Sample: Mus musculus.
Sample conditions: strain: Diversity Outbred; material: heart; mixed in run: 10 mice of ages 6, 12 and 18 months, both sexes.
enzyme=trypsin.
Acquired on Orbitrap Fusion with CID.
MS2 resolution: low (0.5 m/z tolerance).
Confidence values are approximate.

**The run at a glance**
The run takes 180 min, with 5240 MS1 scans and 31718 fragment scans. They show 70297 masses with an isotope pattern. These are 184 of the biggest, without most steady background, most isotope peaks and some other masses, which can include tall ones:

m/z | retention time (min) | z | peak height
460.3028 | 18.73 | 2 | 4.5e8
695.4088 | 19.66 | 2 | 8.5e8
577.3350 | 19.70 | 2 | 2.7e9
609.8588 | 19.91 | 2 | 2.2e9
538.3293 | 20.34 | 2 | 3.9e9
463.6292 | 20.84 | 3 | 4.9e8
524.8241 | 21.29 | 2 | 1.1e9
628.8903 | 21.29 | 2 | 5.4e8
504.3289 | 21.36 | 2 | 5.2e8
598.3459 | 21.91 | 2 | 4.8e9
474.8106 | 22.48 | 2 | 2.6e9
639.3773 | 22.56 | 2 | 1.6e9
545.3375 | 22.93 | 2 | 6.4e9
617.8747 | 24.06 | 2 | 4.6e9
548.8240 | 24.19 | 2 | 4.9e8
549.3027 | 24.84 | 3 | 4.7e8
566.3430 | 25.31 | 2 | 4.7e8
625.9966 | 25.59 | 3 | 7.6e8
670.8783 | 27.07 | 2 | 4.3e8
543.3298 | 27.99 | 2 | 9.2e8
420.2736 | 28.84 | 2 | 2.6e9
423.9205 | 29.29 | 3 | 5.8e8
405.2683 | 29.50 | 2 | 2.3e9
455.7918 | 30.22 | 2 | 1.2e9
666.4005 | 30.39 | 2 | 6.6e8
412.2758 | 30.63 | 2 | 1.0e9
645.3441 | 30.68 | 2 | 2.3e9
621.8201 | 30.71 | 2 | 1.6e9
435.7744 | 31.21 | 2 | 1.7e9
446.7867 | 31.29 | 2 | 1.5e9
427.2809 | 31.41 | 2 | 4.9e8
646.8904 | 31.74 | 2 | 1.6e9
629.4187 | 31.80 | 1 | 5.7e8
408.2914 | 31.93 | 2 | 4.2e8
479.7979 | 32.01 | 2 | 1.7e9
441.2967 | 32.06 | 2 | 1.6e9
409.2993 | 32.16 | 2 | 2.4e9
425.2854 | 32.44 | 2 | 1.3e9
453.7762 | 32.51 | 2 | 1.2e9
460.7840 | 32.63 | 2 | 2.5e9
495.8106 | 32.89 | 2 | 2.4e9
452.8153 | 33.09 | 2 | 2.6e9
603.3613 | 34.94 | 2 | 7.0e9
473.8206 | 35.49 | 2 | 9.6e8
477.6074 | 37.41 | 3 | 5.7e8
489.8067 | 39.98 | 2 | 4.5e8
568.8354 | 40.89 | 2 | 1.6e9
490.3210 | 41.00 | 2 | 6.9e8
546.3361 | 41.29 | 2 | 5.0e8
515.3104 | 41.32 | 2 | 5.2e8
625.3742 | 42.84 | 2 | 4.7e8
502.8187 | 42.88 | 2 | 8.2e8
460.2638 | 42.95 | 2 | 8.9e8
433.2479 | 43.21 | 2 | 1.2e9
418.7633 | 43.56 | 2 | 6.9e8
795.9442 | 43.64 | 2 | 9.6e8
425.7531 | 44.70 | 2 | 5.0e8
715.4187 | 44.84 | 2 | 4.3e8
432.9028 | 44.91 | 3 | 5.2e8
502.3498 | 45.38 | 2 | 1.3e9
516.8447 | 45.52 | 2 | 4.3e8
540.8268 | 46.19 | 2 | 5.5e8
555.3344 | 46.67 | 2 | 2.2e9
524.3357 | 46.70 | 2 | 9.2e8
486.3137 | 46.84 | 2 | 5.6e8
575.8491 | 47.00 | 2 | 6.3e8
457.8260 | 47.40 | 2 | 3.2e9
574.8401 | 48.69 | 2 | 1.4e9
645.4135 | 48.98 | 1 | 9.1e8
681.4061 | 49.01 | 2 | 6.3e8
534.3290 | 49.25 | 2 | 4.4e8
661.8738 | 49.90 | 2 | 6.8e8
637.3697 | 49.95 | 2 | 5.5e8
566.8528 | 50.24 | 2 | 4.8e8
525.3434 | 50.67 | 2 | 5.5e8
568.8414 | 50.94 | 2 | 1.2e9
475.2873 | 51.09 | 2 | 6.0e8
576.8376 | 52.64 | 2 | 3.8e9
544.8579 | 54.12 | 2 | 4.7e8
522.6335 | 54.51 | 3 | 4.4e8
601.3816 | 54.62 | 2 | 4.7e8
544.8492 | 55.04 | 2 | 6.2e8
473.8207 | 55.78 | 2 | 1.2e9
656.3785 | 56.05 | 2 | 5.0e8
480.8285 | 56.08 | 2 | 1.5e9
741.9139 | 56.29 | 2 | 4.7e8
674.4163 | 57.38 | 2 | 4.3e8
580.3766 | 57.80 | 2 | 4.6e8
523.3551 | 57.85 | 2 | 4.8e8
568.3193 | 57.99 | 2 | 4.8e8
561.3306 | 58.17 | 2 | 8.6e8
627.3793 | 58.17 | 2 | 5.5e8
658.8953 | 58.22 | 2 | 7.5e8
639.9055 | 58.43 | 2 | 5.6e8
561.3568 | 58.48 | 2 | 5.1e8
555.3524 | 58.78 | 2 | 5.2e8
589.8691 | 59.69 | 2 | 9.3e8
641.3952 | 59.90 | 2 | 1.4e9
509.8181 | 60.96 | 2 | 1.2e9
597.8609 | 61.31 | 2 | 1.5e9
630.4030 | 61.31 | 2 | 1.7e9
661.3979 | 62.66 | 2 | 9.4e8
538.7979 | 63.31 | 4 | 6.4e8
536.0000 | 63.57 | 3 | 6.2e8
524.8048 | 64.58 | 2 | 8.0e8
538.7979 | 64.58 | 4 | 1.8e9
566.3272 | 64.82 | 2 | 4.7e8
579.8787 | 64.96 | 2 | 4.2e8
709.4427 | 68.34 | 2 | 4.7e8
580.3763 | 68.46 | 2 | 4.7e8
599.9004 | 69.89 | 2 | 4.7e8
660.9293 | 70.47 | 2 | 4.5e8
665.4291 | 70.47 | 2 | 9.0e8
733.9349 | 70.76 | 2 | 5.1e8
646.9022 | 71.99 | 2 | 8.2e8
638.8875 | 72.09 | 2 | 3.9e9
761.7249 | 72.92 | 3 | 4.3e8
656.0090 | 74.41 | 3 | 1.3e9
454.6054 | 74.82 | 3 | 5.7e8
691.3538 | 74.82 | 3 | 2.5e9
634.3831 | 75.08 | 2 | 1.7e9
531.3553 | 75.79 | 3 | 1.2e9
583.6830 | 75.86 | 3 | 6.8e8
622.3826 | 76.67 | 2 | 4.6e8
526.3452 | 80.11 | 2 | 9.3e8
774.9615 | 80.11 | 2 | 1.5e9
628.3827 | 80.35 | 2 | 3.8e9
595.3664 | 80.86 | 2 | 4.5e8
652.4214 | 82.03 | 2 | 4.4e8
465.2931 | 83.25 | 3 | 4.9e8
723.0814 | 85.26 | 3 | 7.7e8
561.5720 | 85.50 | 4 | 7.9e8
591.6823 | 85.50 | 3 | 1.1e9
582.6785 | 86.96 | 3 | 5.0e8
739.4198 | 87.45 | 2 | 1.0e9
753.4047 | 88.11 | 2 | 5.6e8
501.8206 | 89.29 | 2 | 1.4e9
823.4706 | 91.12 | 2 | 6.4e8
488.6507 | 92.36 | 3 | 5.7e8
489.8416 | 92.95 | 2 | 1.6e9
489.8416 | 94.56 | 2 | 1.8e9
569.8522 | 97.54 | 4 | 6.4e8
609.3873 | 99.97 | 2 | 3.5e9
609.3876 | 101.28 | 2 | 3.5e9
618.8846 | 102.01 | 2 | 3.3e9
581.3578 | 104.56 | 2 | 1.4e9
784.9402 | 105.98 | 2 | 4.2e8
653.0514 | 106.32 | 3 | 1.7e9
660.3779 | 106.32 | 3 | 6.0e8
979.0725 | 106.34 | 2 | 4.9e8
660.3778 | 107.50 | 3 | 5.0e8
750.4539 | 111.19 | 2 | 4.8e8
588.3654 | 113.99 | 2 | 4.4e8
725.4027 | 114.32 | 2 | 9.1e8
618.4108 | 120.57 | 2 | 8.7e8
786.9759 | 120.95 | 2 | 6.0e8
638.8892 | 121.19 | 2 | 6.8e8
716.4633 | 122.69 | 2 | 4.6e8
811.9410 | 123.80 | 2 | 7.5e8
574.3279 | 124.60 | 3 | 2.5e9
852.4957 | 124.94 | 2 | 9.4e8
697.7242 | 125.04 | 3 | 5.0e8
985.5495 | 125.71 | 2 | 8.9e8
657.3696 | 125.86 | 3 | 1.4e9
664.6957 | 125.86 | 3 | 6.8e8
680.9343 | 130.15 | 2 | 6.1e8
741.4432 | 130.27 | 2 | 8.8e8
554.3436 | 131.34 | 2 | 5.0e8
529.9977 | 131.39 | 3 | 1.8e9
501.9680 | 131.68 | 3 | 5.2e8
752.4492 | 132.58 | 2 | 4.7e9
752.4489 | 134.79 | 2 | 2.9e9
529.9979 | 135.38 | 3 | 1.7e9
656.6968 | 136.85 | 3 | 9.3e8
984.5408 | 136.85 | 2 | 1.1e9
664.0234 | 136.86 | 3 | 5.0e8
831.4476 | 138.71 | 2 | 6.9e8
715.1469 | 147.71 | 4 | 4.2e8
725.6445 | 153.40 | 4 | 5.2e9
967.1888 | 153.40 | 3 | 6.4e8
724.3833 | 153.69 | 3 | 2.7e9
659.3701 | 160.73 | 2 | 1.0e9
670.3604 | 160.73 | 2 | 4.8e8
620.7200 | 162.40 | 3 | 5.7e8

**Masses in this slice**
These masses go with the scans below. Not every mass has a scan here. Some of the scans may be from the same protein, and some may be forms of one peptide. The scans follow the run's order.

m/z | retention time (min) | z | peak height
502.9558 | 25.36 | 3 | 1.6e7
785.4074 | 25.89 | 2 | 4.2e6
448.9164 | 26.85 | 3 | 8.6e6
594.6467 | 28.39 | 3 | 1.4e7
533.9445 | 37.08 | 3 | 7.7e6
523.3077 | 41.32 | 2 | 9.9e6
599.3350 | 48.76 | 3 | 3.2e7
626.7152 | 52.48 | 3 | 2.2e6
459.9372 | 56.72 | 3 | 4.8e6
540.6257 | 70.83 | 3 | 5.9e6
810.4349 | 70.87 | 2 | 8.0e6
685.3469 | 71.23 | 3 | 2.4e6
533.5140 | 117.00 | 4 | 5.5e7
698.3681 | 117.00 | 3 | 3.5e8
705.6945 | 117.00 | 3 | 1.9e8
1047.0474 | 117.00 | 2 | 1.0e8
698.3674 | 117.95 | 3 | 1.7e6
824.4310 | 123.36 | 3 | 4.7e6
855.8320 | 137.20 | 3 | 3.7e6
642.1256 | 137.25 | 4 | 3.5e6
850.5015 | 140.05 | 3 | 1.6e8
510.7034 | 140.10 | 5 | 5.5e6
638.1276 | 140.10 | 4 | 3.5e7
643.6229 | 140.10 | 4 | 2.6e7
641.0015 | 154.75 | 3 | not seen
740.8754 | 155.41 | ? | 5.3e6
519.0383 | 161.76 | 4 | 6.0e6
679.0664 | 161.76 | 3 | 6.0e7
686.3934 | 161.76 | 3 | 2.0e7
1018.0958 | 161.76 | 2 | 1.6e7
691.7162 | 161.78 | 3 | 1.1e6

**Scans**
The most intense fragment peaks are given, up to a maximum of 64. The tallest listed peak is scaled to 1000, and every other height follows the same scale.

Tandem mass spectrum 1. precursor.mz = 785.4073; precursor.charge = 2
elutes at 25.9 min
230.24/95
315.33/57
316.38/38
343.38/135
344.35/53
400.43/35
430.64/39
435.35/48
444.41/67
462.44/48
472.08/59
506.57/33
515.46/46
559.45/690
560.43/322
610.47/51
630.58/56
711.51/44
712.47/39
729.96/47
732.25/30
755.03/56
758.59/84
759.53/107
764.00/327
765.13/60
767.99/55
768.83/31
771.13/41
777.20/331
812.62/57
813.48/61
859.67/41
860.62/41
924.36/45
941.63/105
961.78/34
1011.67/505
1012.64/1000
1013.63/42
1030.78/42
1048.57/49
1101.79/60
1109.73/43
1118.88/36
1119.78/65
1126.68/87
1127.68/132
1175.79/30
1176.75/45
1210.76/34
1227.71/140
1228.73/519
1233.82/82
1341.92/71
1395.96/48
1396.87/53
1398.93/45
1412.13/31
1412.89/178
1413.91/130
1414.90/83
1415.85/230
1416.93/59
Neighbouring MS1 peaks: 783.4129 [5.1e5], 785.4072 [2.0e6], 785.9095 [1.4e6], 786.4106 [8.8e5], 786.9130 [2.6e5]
Marked peaks: 610.47 y6; 711.51 y7; 812.62 y8; 1011.67 y10; 506.57 y10²⁺; 1126.68 y11; 1227.71 y12; 343.38 b1; 444.41 b2; 559.45 b3; 630.58 b4; 758.59 b5; 859.67 b6; 1175.79 b10; 1395.96 b12; 435.35 y4-NH3; 1210.76 y12-NH3; 1030.78 b8-NH3; 1101.79 b9-NH3; 315.33 a1; 560.43 b3 13C
Top candidate: [+229.1629]-ITDAQTTSAGGYR
Probability: 0.99
Protein: Myosin-binding protein C, cardiac-type (Mybpc3, O70468)

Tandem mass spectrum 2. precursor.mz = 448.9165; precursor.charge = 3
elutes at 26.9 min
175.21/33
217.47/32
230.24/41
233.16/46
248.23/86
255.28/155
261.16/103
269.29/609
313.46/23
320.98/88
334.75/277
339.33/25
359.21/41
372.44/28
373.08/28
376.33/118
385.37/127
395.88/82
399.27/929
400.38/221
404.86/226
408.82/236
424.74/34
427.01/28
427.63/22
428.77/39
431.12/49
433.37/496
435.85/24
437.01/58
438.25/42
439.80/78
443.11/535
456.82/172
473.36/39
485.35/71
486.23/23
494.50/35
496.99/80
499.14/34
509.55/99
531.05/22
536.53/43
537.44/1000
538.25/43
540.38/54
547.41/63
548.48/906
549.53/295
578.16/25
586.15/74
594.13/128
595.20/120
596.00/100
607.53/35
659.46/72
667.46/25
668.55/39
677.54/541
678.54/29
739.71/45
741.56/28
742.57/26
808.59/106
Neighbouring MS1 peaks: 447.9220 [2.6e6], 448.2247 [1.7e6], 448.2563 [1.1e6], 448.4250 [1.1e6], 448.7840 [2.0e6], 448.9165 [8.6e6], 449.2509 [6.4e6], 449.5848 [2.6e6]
Marked peaks: 376.33 y1; 433.37 y2; 548.48 y3; 677.54 y4; 339.33 y4²⁺; 808.59 y5; 404.86 y5²⁺; 473.36 y6²⁺; 537.44 b3; 269.29 b3²⁺; 668.55 b4; 334.75 b4²⁺; 399.27 b5²⁺; 456.82 b6²⁺; 485.35 b7²⁺; 659.46 y4-H2O; 395.88 y5-H2O²⁺; 372.44 a2; 443.11 parent-H2O³⁺; 538.25 b3 13C; 549.53 y3 13C; 678.54 y4 13C
Top candidate: [+229.1629]-GLHMEDGK[+229.1629]
Probability: 0.99
Protein: Large ribosomal subunit protein uL3-like (Rpl3l, E9PWZ3)

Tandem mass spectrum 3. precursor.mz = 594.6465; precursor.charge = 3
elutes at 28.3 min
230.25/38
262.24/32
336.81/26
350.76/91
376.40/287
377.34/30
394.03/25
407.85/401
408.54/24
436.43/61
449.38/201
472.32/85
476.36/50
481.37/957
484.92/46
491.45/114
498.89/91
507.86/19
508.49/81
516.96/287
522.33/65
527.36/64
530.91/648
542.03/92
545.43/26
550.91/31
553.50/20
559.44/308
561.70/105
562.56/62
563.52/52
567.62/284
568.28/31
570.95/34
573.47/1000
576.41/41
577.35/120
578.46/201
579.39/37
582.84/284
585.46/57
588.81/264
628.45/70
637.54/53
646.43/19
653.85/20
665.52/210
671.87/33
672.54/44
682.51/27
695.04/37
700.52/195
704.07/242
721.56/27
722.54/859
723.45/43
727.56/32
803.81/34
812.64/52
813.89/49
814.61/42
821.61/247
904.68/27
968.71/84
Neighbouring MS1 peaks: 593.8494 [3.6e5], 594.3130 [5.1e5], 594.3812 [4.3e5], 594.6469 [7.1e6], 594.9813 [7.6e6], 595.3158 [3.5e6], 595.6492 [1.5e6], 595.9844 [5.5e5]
Marked peaks: 376.40 y1; 491.45 y2; 578.46 y3; 665.52 y4; 722.54 y5; 821.61 y6; 968.71 y7; 484.92 y7²⁺; 542.03 y8²⁺; 727.56 y11²⁺; 700.52 b4; 350.76 b4²⁺; 814.61 b5; 407.85 b5²⁺; 481.37 b6²⁺; 530.91 b7²⁺; 559.44 b8²⁺; 704.07 b11²⁺; 545.43 b3-H2O; 682.51 b4-H2O; 472.32 b6-H2O²⁺; 672.54 a4; 588.81 parent-H2O³⁺; 377.34 y1 13C; 579.39 y3 13C; 723.45 y5 13C
Top candidate: [+229.1629]-VFSHNM[+15.9949]VGSSDK[+229.1629]
Probability: 0.99
Protein: Myosin-binding protein C, cardiac-type (Mybpc3, O70468)

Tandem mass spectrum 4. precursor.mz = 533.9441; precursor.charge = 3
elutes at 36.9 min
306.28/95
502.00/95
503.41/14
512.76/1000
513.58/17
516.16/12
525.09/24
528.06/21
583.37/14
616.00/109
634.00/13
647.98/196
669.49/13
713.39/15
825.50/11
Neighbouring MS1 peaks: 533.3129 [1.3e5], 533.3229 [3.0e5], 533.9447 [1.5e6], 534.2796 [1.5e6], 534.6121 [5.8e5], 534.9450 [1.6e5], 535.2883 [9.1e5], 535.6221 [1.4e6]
Marked peaks: 306.28 y2; 669.49 y5; 825.50 y7; 502.00 b7²⁺; 647.98 b9²⁺; 528.06 parent-H2O³⁺
Top candidate: [+229.1629]-RM[+15.9949]IEGVAYEMR
Probability: 0.99
Protein: Myosin-binding protein C, cardiac-type (Mybpc3, O70468)

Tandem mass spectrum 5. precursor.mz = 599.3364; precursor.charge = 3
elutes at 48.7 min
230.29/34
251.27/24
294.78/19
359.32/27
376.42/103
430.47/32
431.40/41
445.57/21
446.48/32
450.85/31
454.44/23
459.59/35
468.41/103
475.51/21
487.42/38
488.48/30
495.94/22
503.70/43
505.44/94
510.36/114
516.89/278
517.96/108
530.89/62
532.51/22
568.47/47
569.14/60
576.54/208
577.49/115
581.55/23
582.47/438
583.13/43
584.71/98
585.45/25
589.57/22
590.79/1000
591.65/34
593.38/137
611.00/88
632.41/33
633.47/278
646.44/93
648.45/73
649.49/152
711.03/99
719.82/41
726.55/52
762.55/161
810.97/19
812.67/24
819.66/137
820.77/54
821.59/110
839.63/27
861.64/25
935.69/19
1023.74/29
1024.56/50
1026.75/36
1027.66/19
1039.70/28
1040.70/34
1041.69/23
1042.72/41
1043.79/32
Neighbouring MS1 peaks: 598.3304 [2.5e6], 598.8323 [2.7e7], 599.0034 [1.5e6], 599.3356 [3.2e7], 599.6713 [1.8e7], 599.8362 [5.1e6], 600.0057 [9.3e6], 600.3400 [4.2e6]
Marked peaks: 376.42 y1; 505.44 y2; 576.54 y3; 633.47 y4; 762.55 y5; 861.64 y6; 431.40 y6²⁺; 648.45 y10²⁺; 726.55 y11²⁺; 251.27 b2²⁺; 935.69 b6; 468.41 b6²⁺; 582.47 b8²⁺; 611.00 b9²⁺; 646.44 b10²⁺; 711.03 b11²⁺; 359.32 y1-NH3; 487.42 y2-H2O; 593.38 parent-H2O³⁺
Top candidate: [+229.1629]-DRSVFTVEGAEK[+229.1629]
Probability: 0.99
Protein: Myosin-binding protein C, cardiac-type (Mybpc3, O70468)

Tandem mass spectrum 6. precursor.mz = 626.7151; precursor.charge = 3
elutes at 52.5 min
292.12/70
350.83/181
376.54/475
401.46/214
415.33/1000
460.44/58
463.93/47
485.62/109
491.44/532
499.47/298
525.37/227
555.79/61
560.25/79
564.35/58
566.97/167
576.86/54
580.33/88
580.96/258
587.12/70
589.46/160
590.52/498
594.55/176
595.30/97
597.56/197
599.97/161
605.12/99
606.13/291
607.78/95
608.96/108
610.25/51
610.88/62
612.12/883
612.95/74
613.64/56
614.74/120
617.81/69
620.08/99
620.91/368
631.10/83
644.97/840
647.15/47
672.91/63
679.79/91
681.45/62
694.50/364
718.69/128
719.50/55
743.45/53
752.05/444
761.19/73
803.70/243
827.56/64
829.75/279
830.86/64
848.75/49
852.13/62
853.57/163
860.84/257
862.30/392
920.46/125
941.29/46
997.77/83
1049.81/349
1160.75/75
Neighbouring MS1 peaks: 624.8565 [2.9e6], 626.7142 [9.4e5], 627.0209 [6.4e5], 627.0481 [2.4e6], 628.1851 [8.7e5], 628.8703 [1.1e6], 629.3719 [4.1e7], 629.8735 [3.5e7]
Marked peaks: 376.54 y1; 491.44 y2; 590.52 y3; 718.69 y4; 1049.81 y7; 525.37 y7²⁺; 829.75 b3; 415.33 b3²⁺; 463.93 b4²⁺; 997.77 b5; 499.47 b5²⁺; 644.97 b7²⁺; 694.50 b8²⁺; 752.05 b9²⁺; 580.96 b6²⁺ or y8-H2O²⁺; 620.91 parent-H2O³⁺; 719.50 y4 13C; 830.86 b3 13C
Top candidate: [+229.1629]-K[+229.1629]LEPAYQVN[+0.9840]K[+229.1629]
Probability: 0.99
Protein: Myosin-binding protein C, cardiac-type (Mybpc3, O70468)

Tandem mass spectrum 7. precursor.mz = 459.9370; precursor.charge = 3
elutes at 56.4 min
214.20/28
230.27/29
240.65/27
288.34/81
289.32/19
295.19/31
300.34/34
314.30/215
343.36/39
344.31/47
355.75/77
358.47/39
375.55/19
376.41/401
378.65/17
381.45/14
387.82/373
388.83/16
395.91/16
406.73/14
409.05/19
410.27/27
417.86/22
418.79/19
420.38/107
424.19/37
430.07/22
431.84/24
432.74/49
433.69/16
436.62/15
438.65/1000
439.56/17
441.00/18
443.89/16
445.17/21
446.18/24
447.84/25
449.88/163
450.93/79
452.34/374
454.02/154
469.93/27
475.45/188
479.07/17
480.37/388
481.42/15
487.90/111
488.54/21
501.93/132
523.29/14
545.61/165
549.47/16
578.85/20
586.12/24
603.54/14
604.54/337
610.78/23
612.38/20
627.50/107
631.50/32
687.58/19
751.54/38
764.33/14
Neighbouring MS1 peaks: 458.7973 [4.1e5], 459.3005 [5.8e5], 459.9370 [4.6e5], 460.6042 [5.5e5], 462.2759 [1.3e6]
Marked peaks: 376.41 y1; 475.45 y2; 604.54 y3; 751.54 y4; 449.88 y5²⁺; 343.36 b1; 480.37 b2; 627.50 b3; 314.30 b3²⁺; 387.82 b4²⁺; 501.93 b6²⁺; 358.47 y1-H2O; 452.34 b5²⁺ or a2; 454.02 parent-H2O³⁺; 481.42 b2 13C
Top candidate: [+229.1629]-LHFM[+15.9949]EVK[+229.1629]
Probability: 0.99
Protein: Myosin-binding protein C, cardiac-type (Mybpc3, O70468)

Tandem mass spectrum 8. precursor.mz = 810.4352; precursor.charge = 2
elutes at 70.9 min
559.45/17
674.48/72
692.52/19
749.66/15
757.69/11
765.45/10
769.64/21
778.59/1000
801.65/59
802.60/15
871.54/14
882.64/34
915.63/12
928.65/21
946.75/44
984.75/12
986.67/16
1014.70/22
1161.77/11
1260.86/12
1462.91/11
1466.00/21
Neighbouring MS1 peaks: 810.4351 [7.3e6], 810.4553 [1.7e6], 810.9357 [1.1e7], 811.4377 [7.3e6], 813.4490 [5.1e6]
Marked peaks: 946.75 y8; 559.45 b3; 674.48 b4; 915.63 b6; 1014.70 b7; 1161.77 b8; 1260.86 b9; 928.65 y8-H2O
Top candidate: [+229.1629]-SLEDQLVM[+15.9949]VGQR
Probability: 0.90
Protein: Myosin-binding protein C, cardiac-type (Mybpc3, O70468)

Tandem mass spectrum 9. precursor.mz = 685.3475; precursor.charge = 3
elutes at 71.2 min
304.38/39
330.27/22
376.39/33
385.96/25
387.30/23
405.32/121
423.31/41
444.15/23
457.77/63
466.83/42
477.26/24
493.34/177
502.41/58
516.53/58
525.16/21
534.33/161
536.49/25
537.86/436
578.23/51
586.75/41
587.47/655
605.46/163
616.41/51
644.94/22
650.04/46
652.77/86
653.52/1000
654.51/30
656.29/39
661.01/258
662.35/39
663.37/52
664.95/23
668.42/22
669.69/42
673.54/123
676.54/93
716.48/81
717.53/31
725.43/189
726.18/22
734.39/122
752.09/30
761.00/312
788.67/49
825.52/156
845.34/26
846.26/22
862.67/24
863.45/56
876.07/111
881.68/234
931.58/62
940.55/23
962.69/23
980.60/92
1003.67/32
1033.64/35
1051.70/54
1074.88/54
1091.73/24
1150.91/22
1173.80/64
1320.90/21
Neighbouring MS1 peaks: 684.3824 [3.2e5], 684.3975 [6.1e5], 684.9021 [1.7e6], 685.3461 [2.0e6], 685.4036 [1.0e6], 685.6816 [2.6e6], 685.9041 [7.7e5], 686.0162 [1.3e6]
Marked peaks: 304.38 y2; 405.32 y3; 534.33 y4; 734.39 y6; 881.68 y7; 980.60 y8; 1051.70 y9; 669.69 y13²⁺; 616.41 b4; 788.67 b6; 1003.67 b9; 502.41 b9²⁺; 537.86 b10²⁺; 1173.80 b11; 587.47 b11²⁺; 1320.90 b12; 725.43 b13²⁺; 761.00 b14²⁺; 876.07 b16²⁺; 940.55 b17²⁺; 387.30 y3-H2O; 863.45 y7-H2O; 493.34 b9-H2O²⁺; 605.46 y5 or y11²⁺; 716.48 y6-H2O or b13-H2O²⁺
Top candidate: [+229.1629]-SAEVTAGSAAVFEAETER
Probability: 0.99
Protein: Myosin-binding protein C, cardiac-type (Mybpc3, O70468)

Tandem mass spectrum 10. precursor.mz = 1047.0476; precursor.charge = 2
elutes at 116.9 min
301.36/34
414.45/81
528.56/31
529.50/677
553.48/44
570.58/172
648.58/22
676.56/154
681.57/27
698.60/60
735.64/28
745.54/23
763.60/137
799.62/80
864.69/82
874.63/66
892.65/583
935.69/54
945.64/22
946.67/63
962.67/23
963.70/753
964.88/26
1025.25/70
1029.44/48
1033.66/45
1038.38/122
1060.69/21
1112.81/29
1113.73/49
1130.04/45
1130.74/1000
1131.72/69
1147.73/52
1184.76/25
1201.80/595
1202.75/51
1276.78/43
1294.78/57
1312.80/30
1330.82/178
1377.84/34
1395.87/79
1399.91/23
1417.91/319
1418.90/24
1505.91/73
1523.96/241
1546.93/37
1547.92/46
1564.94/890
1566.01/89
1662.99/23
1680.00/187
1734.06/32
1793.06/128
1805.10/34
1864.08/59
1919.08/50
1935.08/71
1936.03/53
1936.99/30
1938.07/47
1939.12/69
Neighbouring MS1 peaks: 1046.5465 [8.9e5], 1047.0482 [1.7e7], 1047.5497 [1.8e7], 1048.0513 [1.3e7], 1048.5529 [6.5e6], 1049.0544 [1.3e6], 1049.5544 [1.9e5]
Marked peaks: 570.58 y5; 698.60 y6; 799.62 y7; 946.67 y8; 1033.66 y9; 1130.74 y10; 1201.80 y11; 1330.82 y12; 1417.91 y13; 1564.94 y14; 1680.00 y15; 1793.06 y16; 301.36 b1; 414.45 b2; 529.50 b3; 676.56 b4; 763.60 b5; 892.65 b6; 963.70 b7; 1060.69 b8; 1147.73 b9; 1294.78 b10; 1395.87 b11; 1523.96 b12; 1734.06 b14; 1805.10 b15; 1919.08 b16; 553.48 y5-NH3; 681.57 y6-NH3; 1112.81 y10-H2O; 1113.73 y10-NH3; 1184.76 y11-NH3; 1312.80 y12-H2O; 1399.91 y13-H2O; 1546.93 y14-H2O; 1547.92 y14-NH3; 1662.99 y15-NH3; 745.54 b5-H2O; 874.63 b6-H2O; 945.64 b7-H2O; 1276.78 b10-H2O; 1377.84 b11-H2O; 1505.91 b12-H2O; 648.58 a4; 735.64 a5; 864.69 a6; 935.69 a7; 1038.38 parent-H2O²⁺; 964.88 b7 13C; 1131.72 y10 13C; 1202.75 y11 13C; 1418.90 y13 13C; 1566.01 y14 13C
Top candidate: [+229.1629]-ALDFSEAPSFTQPLANR
Probability: 0.99
Protein: Myosin-binding protein C, cardiac-type (Mybpc3, O70468)

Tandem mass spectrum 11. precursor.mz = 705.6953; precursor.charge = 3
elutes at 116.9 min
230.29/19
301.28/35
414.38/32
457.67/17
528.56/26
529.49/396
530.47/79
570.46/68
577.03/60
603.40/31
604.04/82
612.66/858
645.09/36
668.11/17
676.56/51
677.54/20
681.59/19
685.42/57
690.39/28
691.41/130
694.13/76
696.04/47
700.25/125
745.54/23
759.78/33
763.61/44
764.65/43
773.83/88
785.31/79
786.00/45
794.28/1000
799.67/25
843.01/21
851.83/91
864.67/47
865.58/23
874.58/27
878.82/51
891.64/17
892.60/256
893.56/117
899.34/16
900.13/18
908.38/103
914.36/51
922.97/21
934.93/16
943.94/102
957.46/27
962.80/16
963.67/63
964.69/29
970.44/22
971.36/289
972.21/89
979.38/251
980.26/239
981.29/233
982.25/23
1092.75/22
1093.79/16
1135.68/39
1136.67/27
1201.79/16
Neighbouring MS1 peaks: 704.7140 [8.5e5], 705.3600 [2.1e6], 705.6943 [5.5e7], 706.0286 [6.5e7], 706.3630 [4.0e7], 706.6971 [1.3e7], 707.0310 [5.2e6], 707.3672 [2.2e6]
Marked peaks: -
Top candidate: unknown

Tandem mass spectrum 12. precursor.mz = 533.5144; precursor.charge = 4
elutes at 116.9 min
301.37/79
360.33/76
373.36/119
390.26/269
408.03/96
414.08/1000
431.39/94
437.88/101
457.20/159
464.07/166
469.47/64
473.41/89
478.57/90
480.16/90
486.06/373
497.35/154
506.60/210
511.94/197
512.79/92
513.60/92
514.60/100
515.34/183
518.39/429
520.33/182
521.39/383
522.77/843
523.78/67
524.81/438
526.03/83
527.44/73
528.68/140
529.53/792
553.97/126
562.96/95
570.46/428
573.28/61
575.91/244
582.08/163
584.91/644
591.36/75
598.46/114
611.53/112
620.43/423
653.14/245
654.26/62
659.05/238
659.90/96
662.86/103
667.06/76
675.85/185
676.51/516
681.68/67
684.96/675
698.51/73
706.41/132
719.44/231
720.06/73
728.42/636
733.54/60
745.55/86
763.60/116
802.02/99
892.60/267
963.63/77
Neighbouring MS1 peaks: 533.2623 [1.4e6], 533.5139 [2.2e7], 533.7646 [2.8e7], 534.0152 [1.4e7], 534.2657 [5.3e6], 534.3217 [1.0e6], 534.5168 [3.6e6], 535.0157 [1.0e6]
Marked peaks: -
Top candidate: none found

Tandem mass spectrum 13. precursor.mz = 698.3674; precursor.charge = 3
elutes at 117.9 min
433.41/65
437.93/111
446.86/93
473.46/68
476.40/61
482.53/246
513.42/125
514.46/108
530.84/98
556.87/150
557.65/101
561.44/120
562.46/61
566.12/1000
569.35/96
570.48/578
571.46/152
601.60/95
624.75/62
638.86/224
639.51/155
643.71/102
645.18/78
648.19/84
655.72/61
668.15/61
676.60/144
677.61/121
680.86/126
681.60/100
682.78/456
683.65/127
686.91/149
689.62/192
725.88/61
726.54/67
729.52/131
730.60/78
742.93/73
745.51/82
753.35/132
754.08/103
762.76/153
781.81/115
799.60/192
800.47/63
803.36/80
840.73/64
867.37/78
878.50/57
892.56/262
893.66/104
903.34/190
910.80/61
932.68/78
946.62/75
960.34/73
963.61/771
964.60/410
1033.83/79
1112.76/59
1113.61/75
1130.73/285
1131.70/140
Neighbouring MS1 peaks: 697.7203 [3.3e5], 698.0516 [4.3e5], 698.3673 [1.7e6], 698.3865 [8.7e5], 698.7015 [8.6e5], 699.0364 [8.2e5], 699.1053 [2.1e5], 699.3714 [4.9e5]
The same neutral mass as scan 10, at another charge. The peaks in common include that scan's b4, b6, b7, y5, y7, y8 and y10.
Marked peaks: 473.46 y4; 570.48 y5; 799.60 y7; 946.62 y8; 1130.73 y10; 566.12 y10²⁺; 601.60 y11²⁺; 840.73 y15²⁺; 676.60 b4; 892.56 b6; 963.61 b7; 530.84 b8²⁺; 648.19 b10²⁺; 762.76 b12²⁺; 903.34 b15²⁺; 960.34 b16²⁺; 745.51 b5-H2O; 689.62 b11-H2O²⁺; 571.46 y5 13C; 800.47 y7 13C; 893.66 b6 13C; 964.60 b7 13C; 1131.70 y10 13C
Top candidate: [+229.1629]-ALDFSEAPSFTQPLANR
Probability: 0.99
Protein: Myosin-binding protein C, cardiac-type (Mybpc3, O70468)

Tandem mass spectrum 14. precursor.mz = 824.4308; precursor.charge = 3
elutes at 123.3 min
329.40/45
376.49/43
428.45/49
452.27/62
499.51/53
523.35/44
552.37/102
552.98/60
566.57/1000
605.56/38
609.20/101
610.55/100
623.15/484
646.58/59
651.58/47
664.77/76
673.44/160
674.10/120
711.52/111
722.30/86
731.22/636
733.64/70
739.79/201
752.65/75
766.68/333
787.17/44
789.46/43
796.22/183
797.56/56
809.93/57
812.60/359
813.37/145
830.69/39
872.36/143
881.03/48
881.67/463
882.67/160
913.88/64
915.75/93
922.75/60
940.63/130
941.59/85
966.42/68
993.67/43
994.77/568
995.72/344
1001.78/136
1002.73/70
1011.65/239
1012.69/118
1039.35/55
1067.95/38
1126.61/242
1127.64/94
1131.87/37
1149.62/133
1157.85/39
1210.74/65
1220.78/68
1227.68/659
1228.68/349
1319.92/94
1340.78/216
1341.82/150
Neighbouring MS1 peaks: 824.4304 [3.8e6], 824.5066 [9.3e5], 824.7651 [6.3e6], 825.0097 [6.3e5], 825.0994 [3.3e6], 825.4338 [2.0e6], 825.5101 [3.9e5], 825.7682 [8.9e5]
Compared with scan 1, this peptide measures about 901.47 Da heavier. Shared peaks include that scan's y6, y7, y8, y10, y11 and y12.
Marked peaks: 452.27 y4; 523.35 y5; 610.55 y6; 711.52 y7; 812.60 y8; 940.63 y9; 1011.65 y10; 1126.61 y11; 1227.68 y12; 1340.78 y13; 739.79 y14²⁺; 796.22 y15²⁺; 329.40 b1; 605.56 b3; 752.65 b4; 881.67 b5; 994.77 b6; 1131.87 b7; 566.57 b7²⁺; 673.44 b9²⁺; 731.22 b10²⁺; 766.68 b11²⁺; 830.69 b12²⁺; 881.03 b13²⁺; 1039.35 b17²⁺; 1067.95 b18²⁺; 993.67 y10-H2O; 787.17 y15-H2O²⁺; 722.30 b10-H2O²⁺; 872.36 b13-H2O²⁺; 1001.78 b16-H2O²⁺; 623.15 b8²⁺ or y17³⁺; 882.67 b5 13C; 941.59 y9 13C; 995.72 b6 13C; 1012.69 y10 13C; 1127.64 y11 13C; 1228.68 y12 13C; 1341.82 y13 13C
Top candidate: [+229.1629]-VYLFELHITDAQTTSAGGYR
Probability: 0.99
Protein: Myosin-binding protein C, cardiac-type (Mybpc3, O70468)

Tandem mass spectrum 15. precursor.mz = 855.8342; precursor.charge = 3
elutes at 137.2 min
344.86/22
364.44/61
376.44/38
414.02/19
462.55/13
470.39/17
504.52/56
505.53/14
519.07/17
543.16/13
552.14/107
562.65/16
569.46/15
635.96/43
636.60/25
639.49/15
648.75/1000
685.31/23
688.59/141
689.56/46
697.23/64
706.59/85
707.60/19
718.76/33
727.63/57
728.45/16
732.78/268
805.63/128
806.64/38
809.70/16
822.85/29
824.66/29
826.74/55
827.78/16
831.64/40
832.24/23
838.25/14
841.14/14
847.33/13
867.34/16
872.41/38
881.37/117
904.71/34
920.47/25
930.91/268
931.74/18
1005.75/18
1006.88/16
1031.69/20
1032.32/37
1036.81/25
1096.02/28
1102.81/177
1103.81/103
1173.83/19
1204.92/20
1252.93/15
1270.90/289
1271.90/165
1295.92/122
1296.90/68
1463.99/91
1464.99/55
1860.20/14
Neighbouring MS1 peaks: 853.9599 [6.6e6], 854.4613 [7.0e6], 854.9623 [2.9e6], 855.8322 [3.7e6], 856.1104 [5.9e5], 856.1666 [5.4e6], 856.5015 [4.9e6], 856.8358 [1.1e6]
Marked peaks: 376.44 y1; 504.52 y2; 706.59 y3; 805.63 y4; 904.71 y5; 1005.75 y6; 1102.81 y7; 552.14 y7²⁺; 1173.83 y8; 1270.90 y9; 635.96 y9²⁺; 920.47 y15²⁺; 727.63 b4; 364.44 b4²⁺; 826.74 b5; 1036.81 b7; 1295.92 b10; 648.75 b10²⁺; 697.23 b11²⁺; 1463.99 b12; 732.78 b12²⁺; 831.64 b14²⁺; 881.37 b15²⁺; 1860.20 b16; 930.91 b16²⁺; 1031.69 b17²⁺; 505.53 y2 13C; 707.60 y3 13C; 728.45 b4 13C; 806.64 y4 13C; 827.78 b5 13C; 1103.81 y7 13C; 1271.90 y9 13C; 1296.90 b10 13C; 1464.99 b12 13C
Top candidate: [+229.1629]-LRLDVPISGDPAPTVVW[+15.9949]QK[+229.1629]
Probability: 0.90
Protein: Myosin-binding protein C, cardiac-type (Mybpc3, O70468)

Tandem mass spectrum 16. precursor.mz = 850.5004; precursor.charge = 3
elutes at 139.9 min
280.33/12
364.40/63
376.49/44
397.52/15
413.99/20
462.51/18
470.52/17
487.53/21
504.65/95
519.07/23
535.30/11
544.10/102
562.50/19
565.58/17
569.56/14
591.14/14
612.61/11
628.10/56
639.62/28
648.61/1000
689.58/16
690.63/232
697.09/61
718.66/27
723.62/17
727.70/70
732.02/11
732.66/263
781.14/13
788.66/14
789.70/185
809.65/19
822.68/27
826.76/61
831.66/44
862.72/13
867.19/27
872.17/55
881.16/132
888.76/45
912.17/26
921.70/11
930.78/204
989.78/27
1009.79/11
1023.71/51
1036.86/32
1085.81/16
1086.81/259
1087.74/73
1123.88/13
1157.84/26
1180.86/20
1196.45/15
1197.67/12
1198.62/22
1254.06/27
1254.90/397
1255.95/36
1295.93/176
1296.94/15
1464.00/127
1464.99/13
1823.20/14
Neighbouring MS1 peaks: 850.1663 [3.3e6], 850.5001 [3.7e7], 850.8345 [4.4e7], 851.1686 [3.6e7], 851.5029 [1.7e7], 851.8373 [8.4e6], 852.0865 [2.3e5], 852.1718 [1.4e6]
Compared with scan 15, this peptide measures about 16.00 Da lighter. Recurring here: scan 15's b11²⁺, b12, b12²⁺, b14²⁺, b15²⁺, b16²⁺, y1 and y2. Moved by the same mass, divided by the ion's charge: scan 15's b17²⁺ to 1023.71, y3 to 690.63, y4 to 789.70, y5 to 888.76, y6 to 989.78.
Marked peaks: 376.49 y1; 504.65 y2; 690.63 y3; 789.70 y4; 888.76 y5; 989.78 y6; 1086.81 y7; 544.10 y7²⁺; 1157.84 y8; 1254.90 y9; 628.10 y9²⁺; 1823.20 y15; 912.17 y15²⁺; 612.61 b3; 727.70 b4; 364.40 b4²⁺; 826.76 b5; 413.99 b5²⁺; 1036.86 b7; 519.07 b7²⁺; 1123.88 b8; 1295.93 b10; 648.61 b10²⁺; 697.09 b11²⁺; 1464.00 b12; 732.66 b12²⁺; 831.66 b14²⁺; 881.16 b15²⁺; 930.78 b16²⁺; 1023.71 b17²⁺; 487.53 y2-NH3; 639.62 b10-H2O²⁺; 822.68 b14-H2O²⁺; 872.17 b15-H2O²⁺; 1255.95 y9 13C; 1296.94 b10 13C; 1464.99 b12 13C
Top candidate: [+229.1629]-LRLDVPISGDPAPTVVWQK[+229.1629]
Probability: 0.99
Protein: Myosin-binding protein C, cardiac-type (Mybpc3, O70468)

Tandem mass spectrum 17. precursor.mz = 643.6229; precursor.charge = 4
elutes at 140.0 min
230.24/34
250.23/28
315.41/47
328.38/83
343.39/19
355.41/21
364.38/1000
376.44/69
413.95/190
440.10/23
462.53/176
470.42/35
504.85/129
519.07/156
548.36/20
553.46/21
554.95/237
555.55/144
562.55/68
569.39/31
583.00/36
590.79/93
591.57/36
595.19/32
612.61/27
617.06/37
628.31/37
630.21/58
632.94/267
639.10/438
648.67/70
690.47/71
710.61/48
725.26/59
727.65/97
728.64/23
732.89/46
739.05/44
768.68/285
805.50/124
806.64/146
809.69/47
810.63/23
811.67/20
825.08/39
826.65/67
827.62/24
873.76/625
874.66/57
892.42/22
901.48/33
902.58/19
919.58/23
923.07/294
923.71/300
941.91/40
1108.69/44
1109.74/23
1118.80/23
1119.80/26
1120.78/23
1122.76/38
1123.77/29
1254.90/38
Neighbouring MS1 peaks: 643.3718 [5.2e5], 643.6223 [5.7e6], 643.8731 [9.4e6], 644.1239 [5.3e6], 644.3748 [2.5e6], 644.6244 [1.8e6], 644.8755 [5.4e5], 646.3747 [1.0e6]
Marked peaks: -
Top candidate: unidentified

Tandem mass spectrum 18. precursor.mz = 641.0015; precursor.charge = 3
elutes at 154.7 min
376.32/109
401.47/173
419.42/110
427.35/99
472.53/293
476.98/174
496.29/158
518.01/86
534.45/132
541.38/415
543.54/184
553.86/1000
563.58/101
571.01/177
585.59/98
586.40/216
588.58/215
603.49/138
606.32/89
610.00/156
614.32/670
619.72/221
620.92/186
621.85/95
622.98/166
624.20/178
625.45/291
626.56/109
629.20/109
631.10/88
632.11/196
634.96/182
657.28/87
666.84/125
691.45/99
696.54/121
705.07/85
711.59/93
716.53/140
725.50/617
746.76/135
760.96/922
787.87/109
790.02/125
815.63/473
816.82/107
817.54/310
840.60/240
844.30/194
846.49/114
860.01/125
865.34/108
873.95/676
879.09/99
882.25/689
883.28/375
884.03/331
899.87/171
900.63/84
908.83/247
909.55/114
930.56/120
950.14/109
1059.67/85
Marked peaks: 401.47 y3; 716.53 y5; 815.63 y6; 930.56 y7; 541.38 y8²⁺; 725.50 y12²⁺; 790.02 y13²⁺; 472.53 b2; 543.54 b3; 711.59 b5; 840.60 b6; 496.29 b7²⁺; 553.86 b8²⁺; 603.49 b9²⁺; 696.54 b10²⁺; 760.96 b11²⁺; 817.54 b12²⁺; 873.95 b13²⁺; 816.82 y6 13C
Top candidate: [+229.1629]-LEAPAEEDVWEILR, carrying a sodium ion in place of a proton (+21.982 Da) at an undetermined site
Probability: 0.90
Protein: Myosin-binding protein C, cardiac-type (Mybpc3, O70468)

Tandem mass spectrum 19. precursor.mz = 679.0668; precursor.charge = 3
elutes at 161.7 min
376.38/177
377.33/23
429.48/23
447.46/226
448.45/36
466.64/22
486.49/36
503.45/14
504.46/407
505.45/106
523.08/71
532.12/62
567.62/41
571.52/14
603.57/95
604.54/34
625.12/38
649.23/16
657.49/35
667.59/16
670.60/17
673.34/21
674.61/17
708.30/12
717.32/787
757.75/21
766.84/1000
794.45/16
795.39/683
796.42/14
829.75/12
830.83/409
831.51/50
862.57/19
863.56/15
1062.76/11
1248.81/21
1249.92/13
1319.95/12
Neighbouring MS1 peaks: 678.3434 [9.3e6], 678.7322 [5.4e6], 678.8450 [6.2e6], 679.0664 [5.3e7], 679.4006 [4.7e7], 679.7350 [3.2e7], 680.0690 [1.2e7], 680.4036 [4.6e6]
Marked peaks: 376.38 y1; 447.46 y2; 504.46 y3; 603.57 y4; 571.52 b3; 862.57 b5; 1062.76 b7; 532.12 b7²⁺; 567.62 b8²⁺; 1248.81 b9; 625.12 b9²⁺; 717.32 b11²⁺; 766.84 b12²⁺; 795.39 b13²⁺; 830.83 b14²⁺; 429.48 y2-H2O; 486.49 y3-H2O; 657.49 y5-NH3; 523.08 b7-H2O²⁺; 757.75 b12-H2O²⁺; 673.34 parent-H2O³⁺; 377.33 y1 13C; 448.45 y2 13C; 505.45 y3 13C; 604.54 y4 13C; 1249.92 b9 13C
Top candidate: [+229.1629]-LEVYQSIADLAVGAK[+229.1629]
Probability: 0.99
Protein: Myosin-binding protein C, cardiac-type (Mybpc3, O70468)

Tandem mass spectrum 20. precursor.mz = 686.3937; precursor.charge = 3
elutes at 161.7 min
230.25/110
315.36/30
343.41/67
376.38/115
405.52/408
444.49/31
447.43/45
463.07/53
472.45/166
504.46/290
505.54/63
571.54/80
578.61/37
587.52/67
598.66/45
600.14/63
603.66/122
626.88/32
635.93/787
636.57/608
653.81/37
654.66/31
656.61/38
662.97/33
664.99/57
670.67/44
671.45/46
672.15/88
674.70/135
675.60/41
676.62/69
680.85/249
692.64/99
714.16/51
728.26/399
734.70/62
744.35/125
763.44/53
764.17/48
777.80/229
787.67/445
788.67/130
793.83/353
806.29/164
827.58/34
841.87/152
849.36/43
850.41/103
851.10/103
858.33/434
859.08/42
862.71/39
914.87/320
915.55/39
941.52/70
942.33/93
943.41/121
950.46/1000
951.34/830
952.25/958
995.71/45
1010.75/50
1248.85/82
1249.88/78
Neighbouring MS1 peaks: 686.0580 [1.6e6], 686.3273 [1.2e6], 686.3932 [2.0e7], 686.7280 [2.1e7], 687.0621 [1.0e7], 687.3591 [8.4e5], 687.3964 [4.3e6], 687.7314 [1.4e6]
Against scan 19, the neutral mass is about 21.98 Da heavier. Recurring here: that scan's b3, b5, y1, y2, y3 and y4. Shifted by that mass, divided by the ion's charge: scan 19's b9²⁺ to 635.93, b11²⁺ to 728.26, b12²⁺ to 777.80, b13²⁺ to 806.29, b14²⁺ to 841.87.
Marked peaks: 376.38 y1; 447.43 y2; 504.46 y3; 603.66 y4; 674.70 y5; 787.67 y6; 463.07 y7²⁺; 995.71 y8; 598.66 y10²⁺; 744.35 y12²⁺; 793.83 y13²⁺; 858.33 y14²⁺; 343.41 b1; 472.45 b2; 571.54 b3; 734.70 b4; 862.71 b5; 635.93 b9²⁺; 692.64 b10²⁺; 728.26 b11²⁺; 777.80 b12²⁺; 806.29 b13²⁺; 841.87 b14²⁺; 656.61 y5-H2O; 315.36 a1; 444.49 a2; 680.85 parent-H2O³⁺; 505.54 y3 13C; 675.60 y5 13C; 788.67 y6 13C
Top candidate: [+229.1629]-LEVYQSIADLAVGAK[+229.1629] plus a sodium ion in place of a proton (+21.982 Da), site not determined
Probability: 0.90
Protein: Myosin-binding protein C, cardiac-type (Mybpc3, O70468)

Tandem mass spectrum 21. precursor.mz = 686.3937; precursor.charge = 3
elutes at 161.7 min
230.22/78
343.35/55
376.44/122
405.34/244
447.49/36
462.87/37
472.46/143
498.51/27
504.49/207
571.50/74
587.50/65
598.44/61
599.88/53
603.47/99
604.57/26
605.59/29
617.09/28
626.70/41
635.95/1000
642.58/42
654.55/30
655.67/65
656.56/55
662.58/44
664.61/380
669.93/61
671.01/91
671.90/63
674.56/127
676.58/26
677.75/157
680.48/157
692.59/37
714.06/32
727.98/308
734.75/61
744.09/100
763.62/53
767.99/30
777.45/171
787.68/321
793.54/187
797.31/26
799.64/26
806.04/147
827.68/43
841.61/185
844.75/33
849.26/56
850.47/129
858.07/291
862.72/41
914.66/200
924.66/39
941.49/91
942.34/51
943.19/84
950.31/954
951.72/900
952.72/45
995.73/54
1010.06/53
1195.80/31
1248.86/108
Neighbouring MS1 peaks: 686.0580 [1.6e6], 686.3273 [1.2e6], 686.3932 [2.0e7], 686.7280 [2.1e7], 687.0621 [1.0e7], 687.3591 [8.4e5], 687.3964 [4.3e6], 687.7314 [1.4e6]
Same precursor as scan 20 and at about the same time. Shared peaks include that scan's y5, y6, y7²⁺, y8, y10²⁺, y12²⁺, y13²⁺ and y14²⁺.
Marked peaks: 376.44 y1; 447.49 y2; 504.49 y3; 603.47 y4; 674.56 y5; 787.68 y6; 924.66 y7; 462.87 y7²⁺; 995.73 y8; 498.51 y8²⁺; 1195.80 y10; 598.44 y10²⁺; 662.58 y11²⁺; 744.09 y12²⁺; 793.54 y13²⁺; 858.07 y14²⁺; 343.35 b1; 472.46 b2; 571.50 b3; 862.72 b5; 635.95 b9²⁺; 692.59 b10²⁺; 727.98 b11²⁺; 777.45 b12²⁺; 806.04 b13²⁺; 841.61 b14²⁺; 680.48 parent-H2O³⁺; 604.57 y4 13C
Top candidate: [+229.1629]-LEVYQSIADLAVGAK[+229.1629], carrying a sodium ion in place of a proton (+21.982 Da) at an undetermined site
Probability: 0.90
Protein: Myosin-binding protein C, cardiac-type (Mybpc3, O70468)

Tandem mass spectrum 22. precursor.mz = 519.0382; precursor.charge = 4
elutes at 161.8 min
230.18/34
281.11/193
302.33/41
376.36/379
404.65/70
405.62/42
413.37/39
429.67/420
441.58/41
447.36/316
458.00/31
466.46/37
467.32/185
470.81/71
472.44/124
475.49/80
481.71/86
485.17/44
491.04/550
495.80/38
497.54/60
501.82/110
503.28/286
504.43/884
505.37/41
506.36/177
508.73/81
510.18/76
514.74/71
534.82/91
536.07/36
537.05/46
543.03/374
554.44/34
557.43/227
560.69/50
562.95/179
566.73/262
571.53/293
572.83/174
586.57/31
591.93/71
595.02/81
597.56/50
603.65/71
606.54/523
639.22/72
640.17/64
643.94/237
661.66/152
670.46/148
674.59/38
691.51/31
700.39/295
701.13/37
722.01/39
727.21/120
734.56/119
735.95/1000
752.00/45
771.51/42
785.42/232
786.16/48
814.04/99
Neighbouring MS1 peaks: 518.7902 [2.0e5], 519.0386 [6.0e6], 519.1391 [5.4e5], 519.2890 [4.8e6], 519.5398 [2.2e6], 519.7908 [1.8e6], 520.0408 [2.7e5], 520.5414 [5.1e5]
Relative to scan 19, this peptide measures about 37.95 Da heavier. The peaks in common include that scan's b3, y1, y2 and y3. Shifted by that mass, divided by the ion's charge: that scan's b9²⁺ to 643.94, b11²⁺ to 735.95, b12²⁺ to 785.42, b13²⁺ to 814.04.
Marked peaks: 376.36 y1; 447.36 y2; 504.43 y3; 302.33 y4²⁺; 674.59 y5; 470.81 y7²⁺; 506.36 y8²⁺; 562.95 y9²⁺; 606.54 y10²⁺; 670.46 y11²⁺; 752.00 y12²⁺; 472.44 b2; 571.53 b3; 734.56 b4; 475.49 b6²⁺; 643.94 b9²⁺; 700.39 b10²⁺; 735.95 b11²⁺; 785.42 b12²⁺; 814.04 b13²⁺; 727.21 b11-H2O²⁺; 505.37 y3 13C
Top candidate: [+229.1629]-LEVYQSIADLAVGAK[+229.1629] and a calcium ion in place of two protons (+37.947 Da), position not fixed by the fragments
Probability: 0.90
Protein: Myosin-binding protein C, cardiac-type (Mybpc3, O70468)

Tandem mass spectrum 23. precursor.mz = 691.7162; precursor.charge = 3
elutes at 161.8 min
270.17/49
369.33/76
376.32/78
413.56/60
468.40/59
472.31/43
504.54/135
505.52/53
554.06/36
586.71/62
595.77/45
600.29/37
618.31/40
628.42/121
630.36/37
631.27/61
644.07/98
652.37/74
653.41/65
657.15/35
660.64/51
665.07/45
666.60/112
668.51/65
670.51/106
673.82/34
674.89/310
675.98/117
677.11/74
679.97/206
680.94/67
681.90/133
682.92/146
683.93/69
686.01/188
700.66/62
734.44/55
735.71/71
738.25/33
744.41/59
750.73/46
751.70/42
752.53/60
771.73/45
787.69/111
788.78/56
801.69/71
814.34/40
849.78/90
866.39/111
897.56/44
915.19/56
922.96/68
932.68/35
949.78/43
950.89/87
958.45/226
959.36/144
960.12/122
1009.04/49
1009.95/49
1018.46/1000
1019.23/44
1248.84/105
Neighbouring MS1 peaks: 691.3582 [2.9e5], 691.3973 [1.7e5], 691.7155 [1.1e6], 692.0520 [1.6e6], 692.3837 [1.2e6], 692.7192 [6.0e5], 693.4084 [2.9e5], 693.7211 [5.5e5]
Same neutral mass as scan 22, at another charge and at about the same time. The peaks in common include that scan's b2, b4, b9²⁺, b10²⁺, y1, y3, y5 and y11²⁺.
Marked peaks: 376.32 y1; 504.54 y3; 674.89 y5; 787.69 y6; 670.51 y11²⁺; 801.69 y13²⁺; 866.39 y14²⁺; 472.31 b2; 734.44 b4; 949.78 b6; 644.07 b9²⁺; 700.66 b10²⁺; 849.78 b14²⁺; 932.68 b6-NH3; 686.01 parent-H2O³⁺; 505.52 y3 13C; 675.98 y5 13C; 788.78 y6 13C
Top candidate: [+229.1629]-LEVYQSIADLAVGAK[+229.1629], carrying a calcium ion in place of two protons (+37.947 Da) at an undetermined site
Probability: 0.90
Protein: Myosin-binding protein C, cardiac-type (Mybpc3, O70468)

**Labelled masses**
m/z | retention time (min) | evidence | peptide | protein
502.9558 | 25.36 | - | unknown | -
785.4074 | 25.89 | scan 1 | [+229.1629]-ITDAQTTSAGGYR | Mybpc3
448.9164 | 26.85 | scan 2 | [+229.1629]-GLHMEDGK[+229.1629] | Rpl3l
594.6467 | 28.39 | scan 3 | [+229.1629]-VFSHNM[+15.9949]VGSSDK[+229.1629] | Mybpc3
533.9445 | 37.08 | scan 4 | [+229.1629]-RM[+15.9949]IEGVAYEMR | Mybpc3
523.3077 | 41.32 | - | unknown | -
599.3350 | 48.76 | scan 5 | [+229.1629]-DRSVFTVEGAEK[+229.1629] | Mybpc3
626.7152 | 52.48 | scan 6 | [+229.1629]-K[+229.1629]LEPAYQVN[+0.9840]K[+229.1629] | Mybpc3
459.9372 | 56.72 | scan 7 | [+229.1629]-LHFM[+15.9949]EVK[+229.1629] | Mybpc3
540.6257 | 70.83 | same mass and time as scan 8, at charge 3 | [+229.1629]-SLEDQLVM[+15.9949]VGQR | Mybpc3
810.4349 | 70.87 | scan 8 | [+229.1629]-SLEDQLVM[+15.9949]VGQR | Mybpc3
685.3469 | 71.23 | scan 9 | [+229.1629]-SAEVTAGSAAVFEAETER | Mybpc3
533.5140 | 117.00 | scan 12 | unknown | -
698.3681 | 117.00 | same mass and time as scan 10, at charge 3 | [+229.1629]-ALDFSEAPSFTQPLANR | Mybpc3
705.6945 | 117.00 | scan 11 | unknown | -
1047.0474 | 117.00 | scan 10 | [+229.1629]-ALDFSEAPSFTQPLANR | Mybpc3
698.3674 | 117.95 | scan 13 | [+229.1629]-ALDFSEAPSFTQPLANR | Mybpc3
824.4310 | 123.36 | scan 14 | [+229.1629]-VYLFELHITDAQTTSAGGYR | Mybpc3
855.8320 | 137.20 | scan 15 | [+229.1629]-LRLDVPISGDPAPTVVW[+15.9949]QK[+229.1629] | Mybpc3
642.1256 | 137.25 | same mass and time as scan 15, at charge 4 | [+229.1629]-LRLDVPISGDPAPTVVW[+15.9949]QK[+229.1629] | Mybpc3
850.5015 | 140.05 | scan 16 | [+229.1629]-LRLDVPISGDPAPTVVWQK[+229.1629] | Mybpc3
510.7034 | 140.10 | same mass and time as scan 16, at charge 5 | [+229.1629]-LRLDVPISGDPAPTVVWQK[+229.1629] | Mybpc3
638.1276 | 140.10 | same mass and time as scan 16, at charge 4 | [+229.1629]-LRLDVPISGDPAPTVVWQK[+229.1629] | Mybpc3
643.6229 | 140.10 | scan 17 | unknown | -
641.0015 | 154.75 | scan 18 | [+229.1629]-LEAPAEEDVWEILR with a sodium ion in place of a proton (+21.982 Da); the site is not settled | Mybpc3
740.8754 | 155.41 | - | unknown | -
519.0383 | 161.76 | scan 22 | [+229.1629]-LEVYQSIADLAVGAK[+229.1629] + a calcium ion in place of two protons (+37.947 Da) (site open) | Mybpc3
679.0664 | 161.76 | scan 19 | [+229.1629]-LEVYQSIADLAVGAK[+229.1629] | Mybpc3
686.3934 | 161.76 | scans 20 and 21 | [+229.1629]-LEVYQSIADLAVGAK[+229.1629] with a sodium ion in place of a proton (+21.982 Da); the site is not settled | Mybpc3
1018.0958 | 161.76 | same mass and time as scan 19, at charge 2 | [+229.1629]-LEVYQSIADLAVGAK[+229.1629] | Mybpc3
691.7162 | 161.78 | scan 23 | [+229.1629]-LEVYQSIADLAVGAK[+229.1629] with a calcium ion in place of two protons (+37.947 Da); the site is not settled | Mybpc3

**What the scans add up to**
- Scans 1, 3, 4, 5, 6, 7, 8, 9, 10, 13, 14, 15, 16, 18, 19, 20, 21, 22 and 23: 13 peptides of Myosin-binding protein C, cardiac-type (Mybpc3, O70468). These scans cover residues 18-35, 217-236, 309-322, 364-373, 455-466, 541-555, 625-631, 663-681, 728-739, 831-841, 1135-1146 and 1170-1186 of its 1270 residues.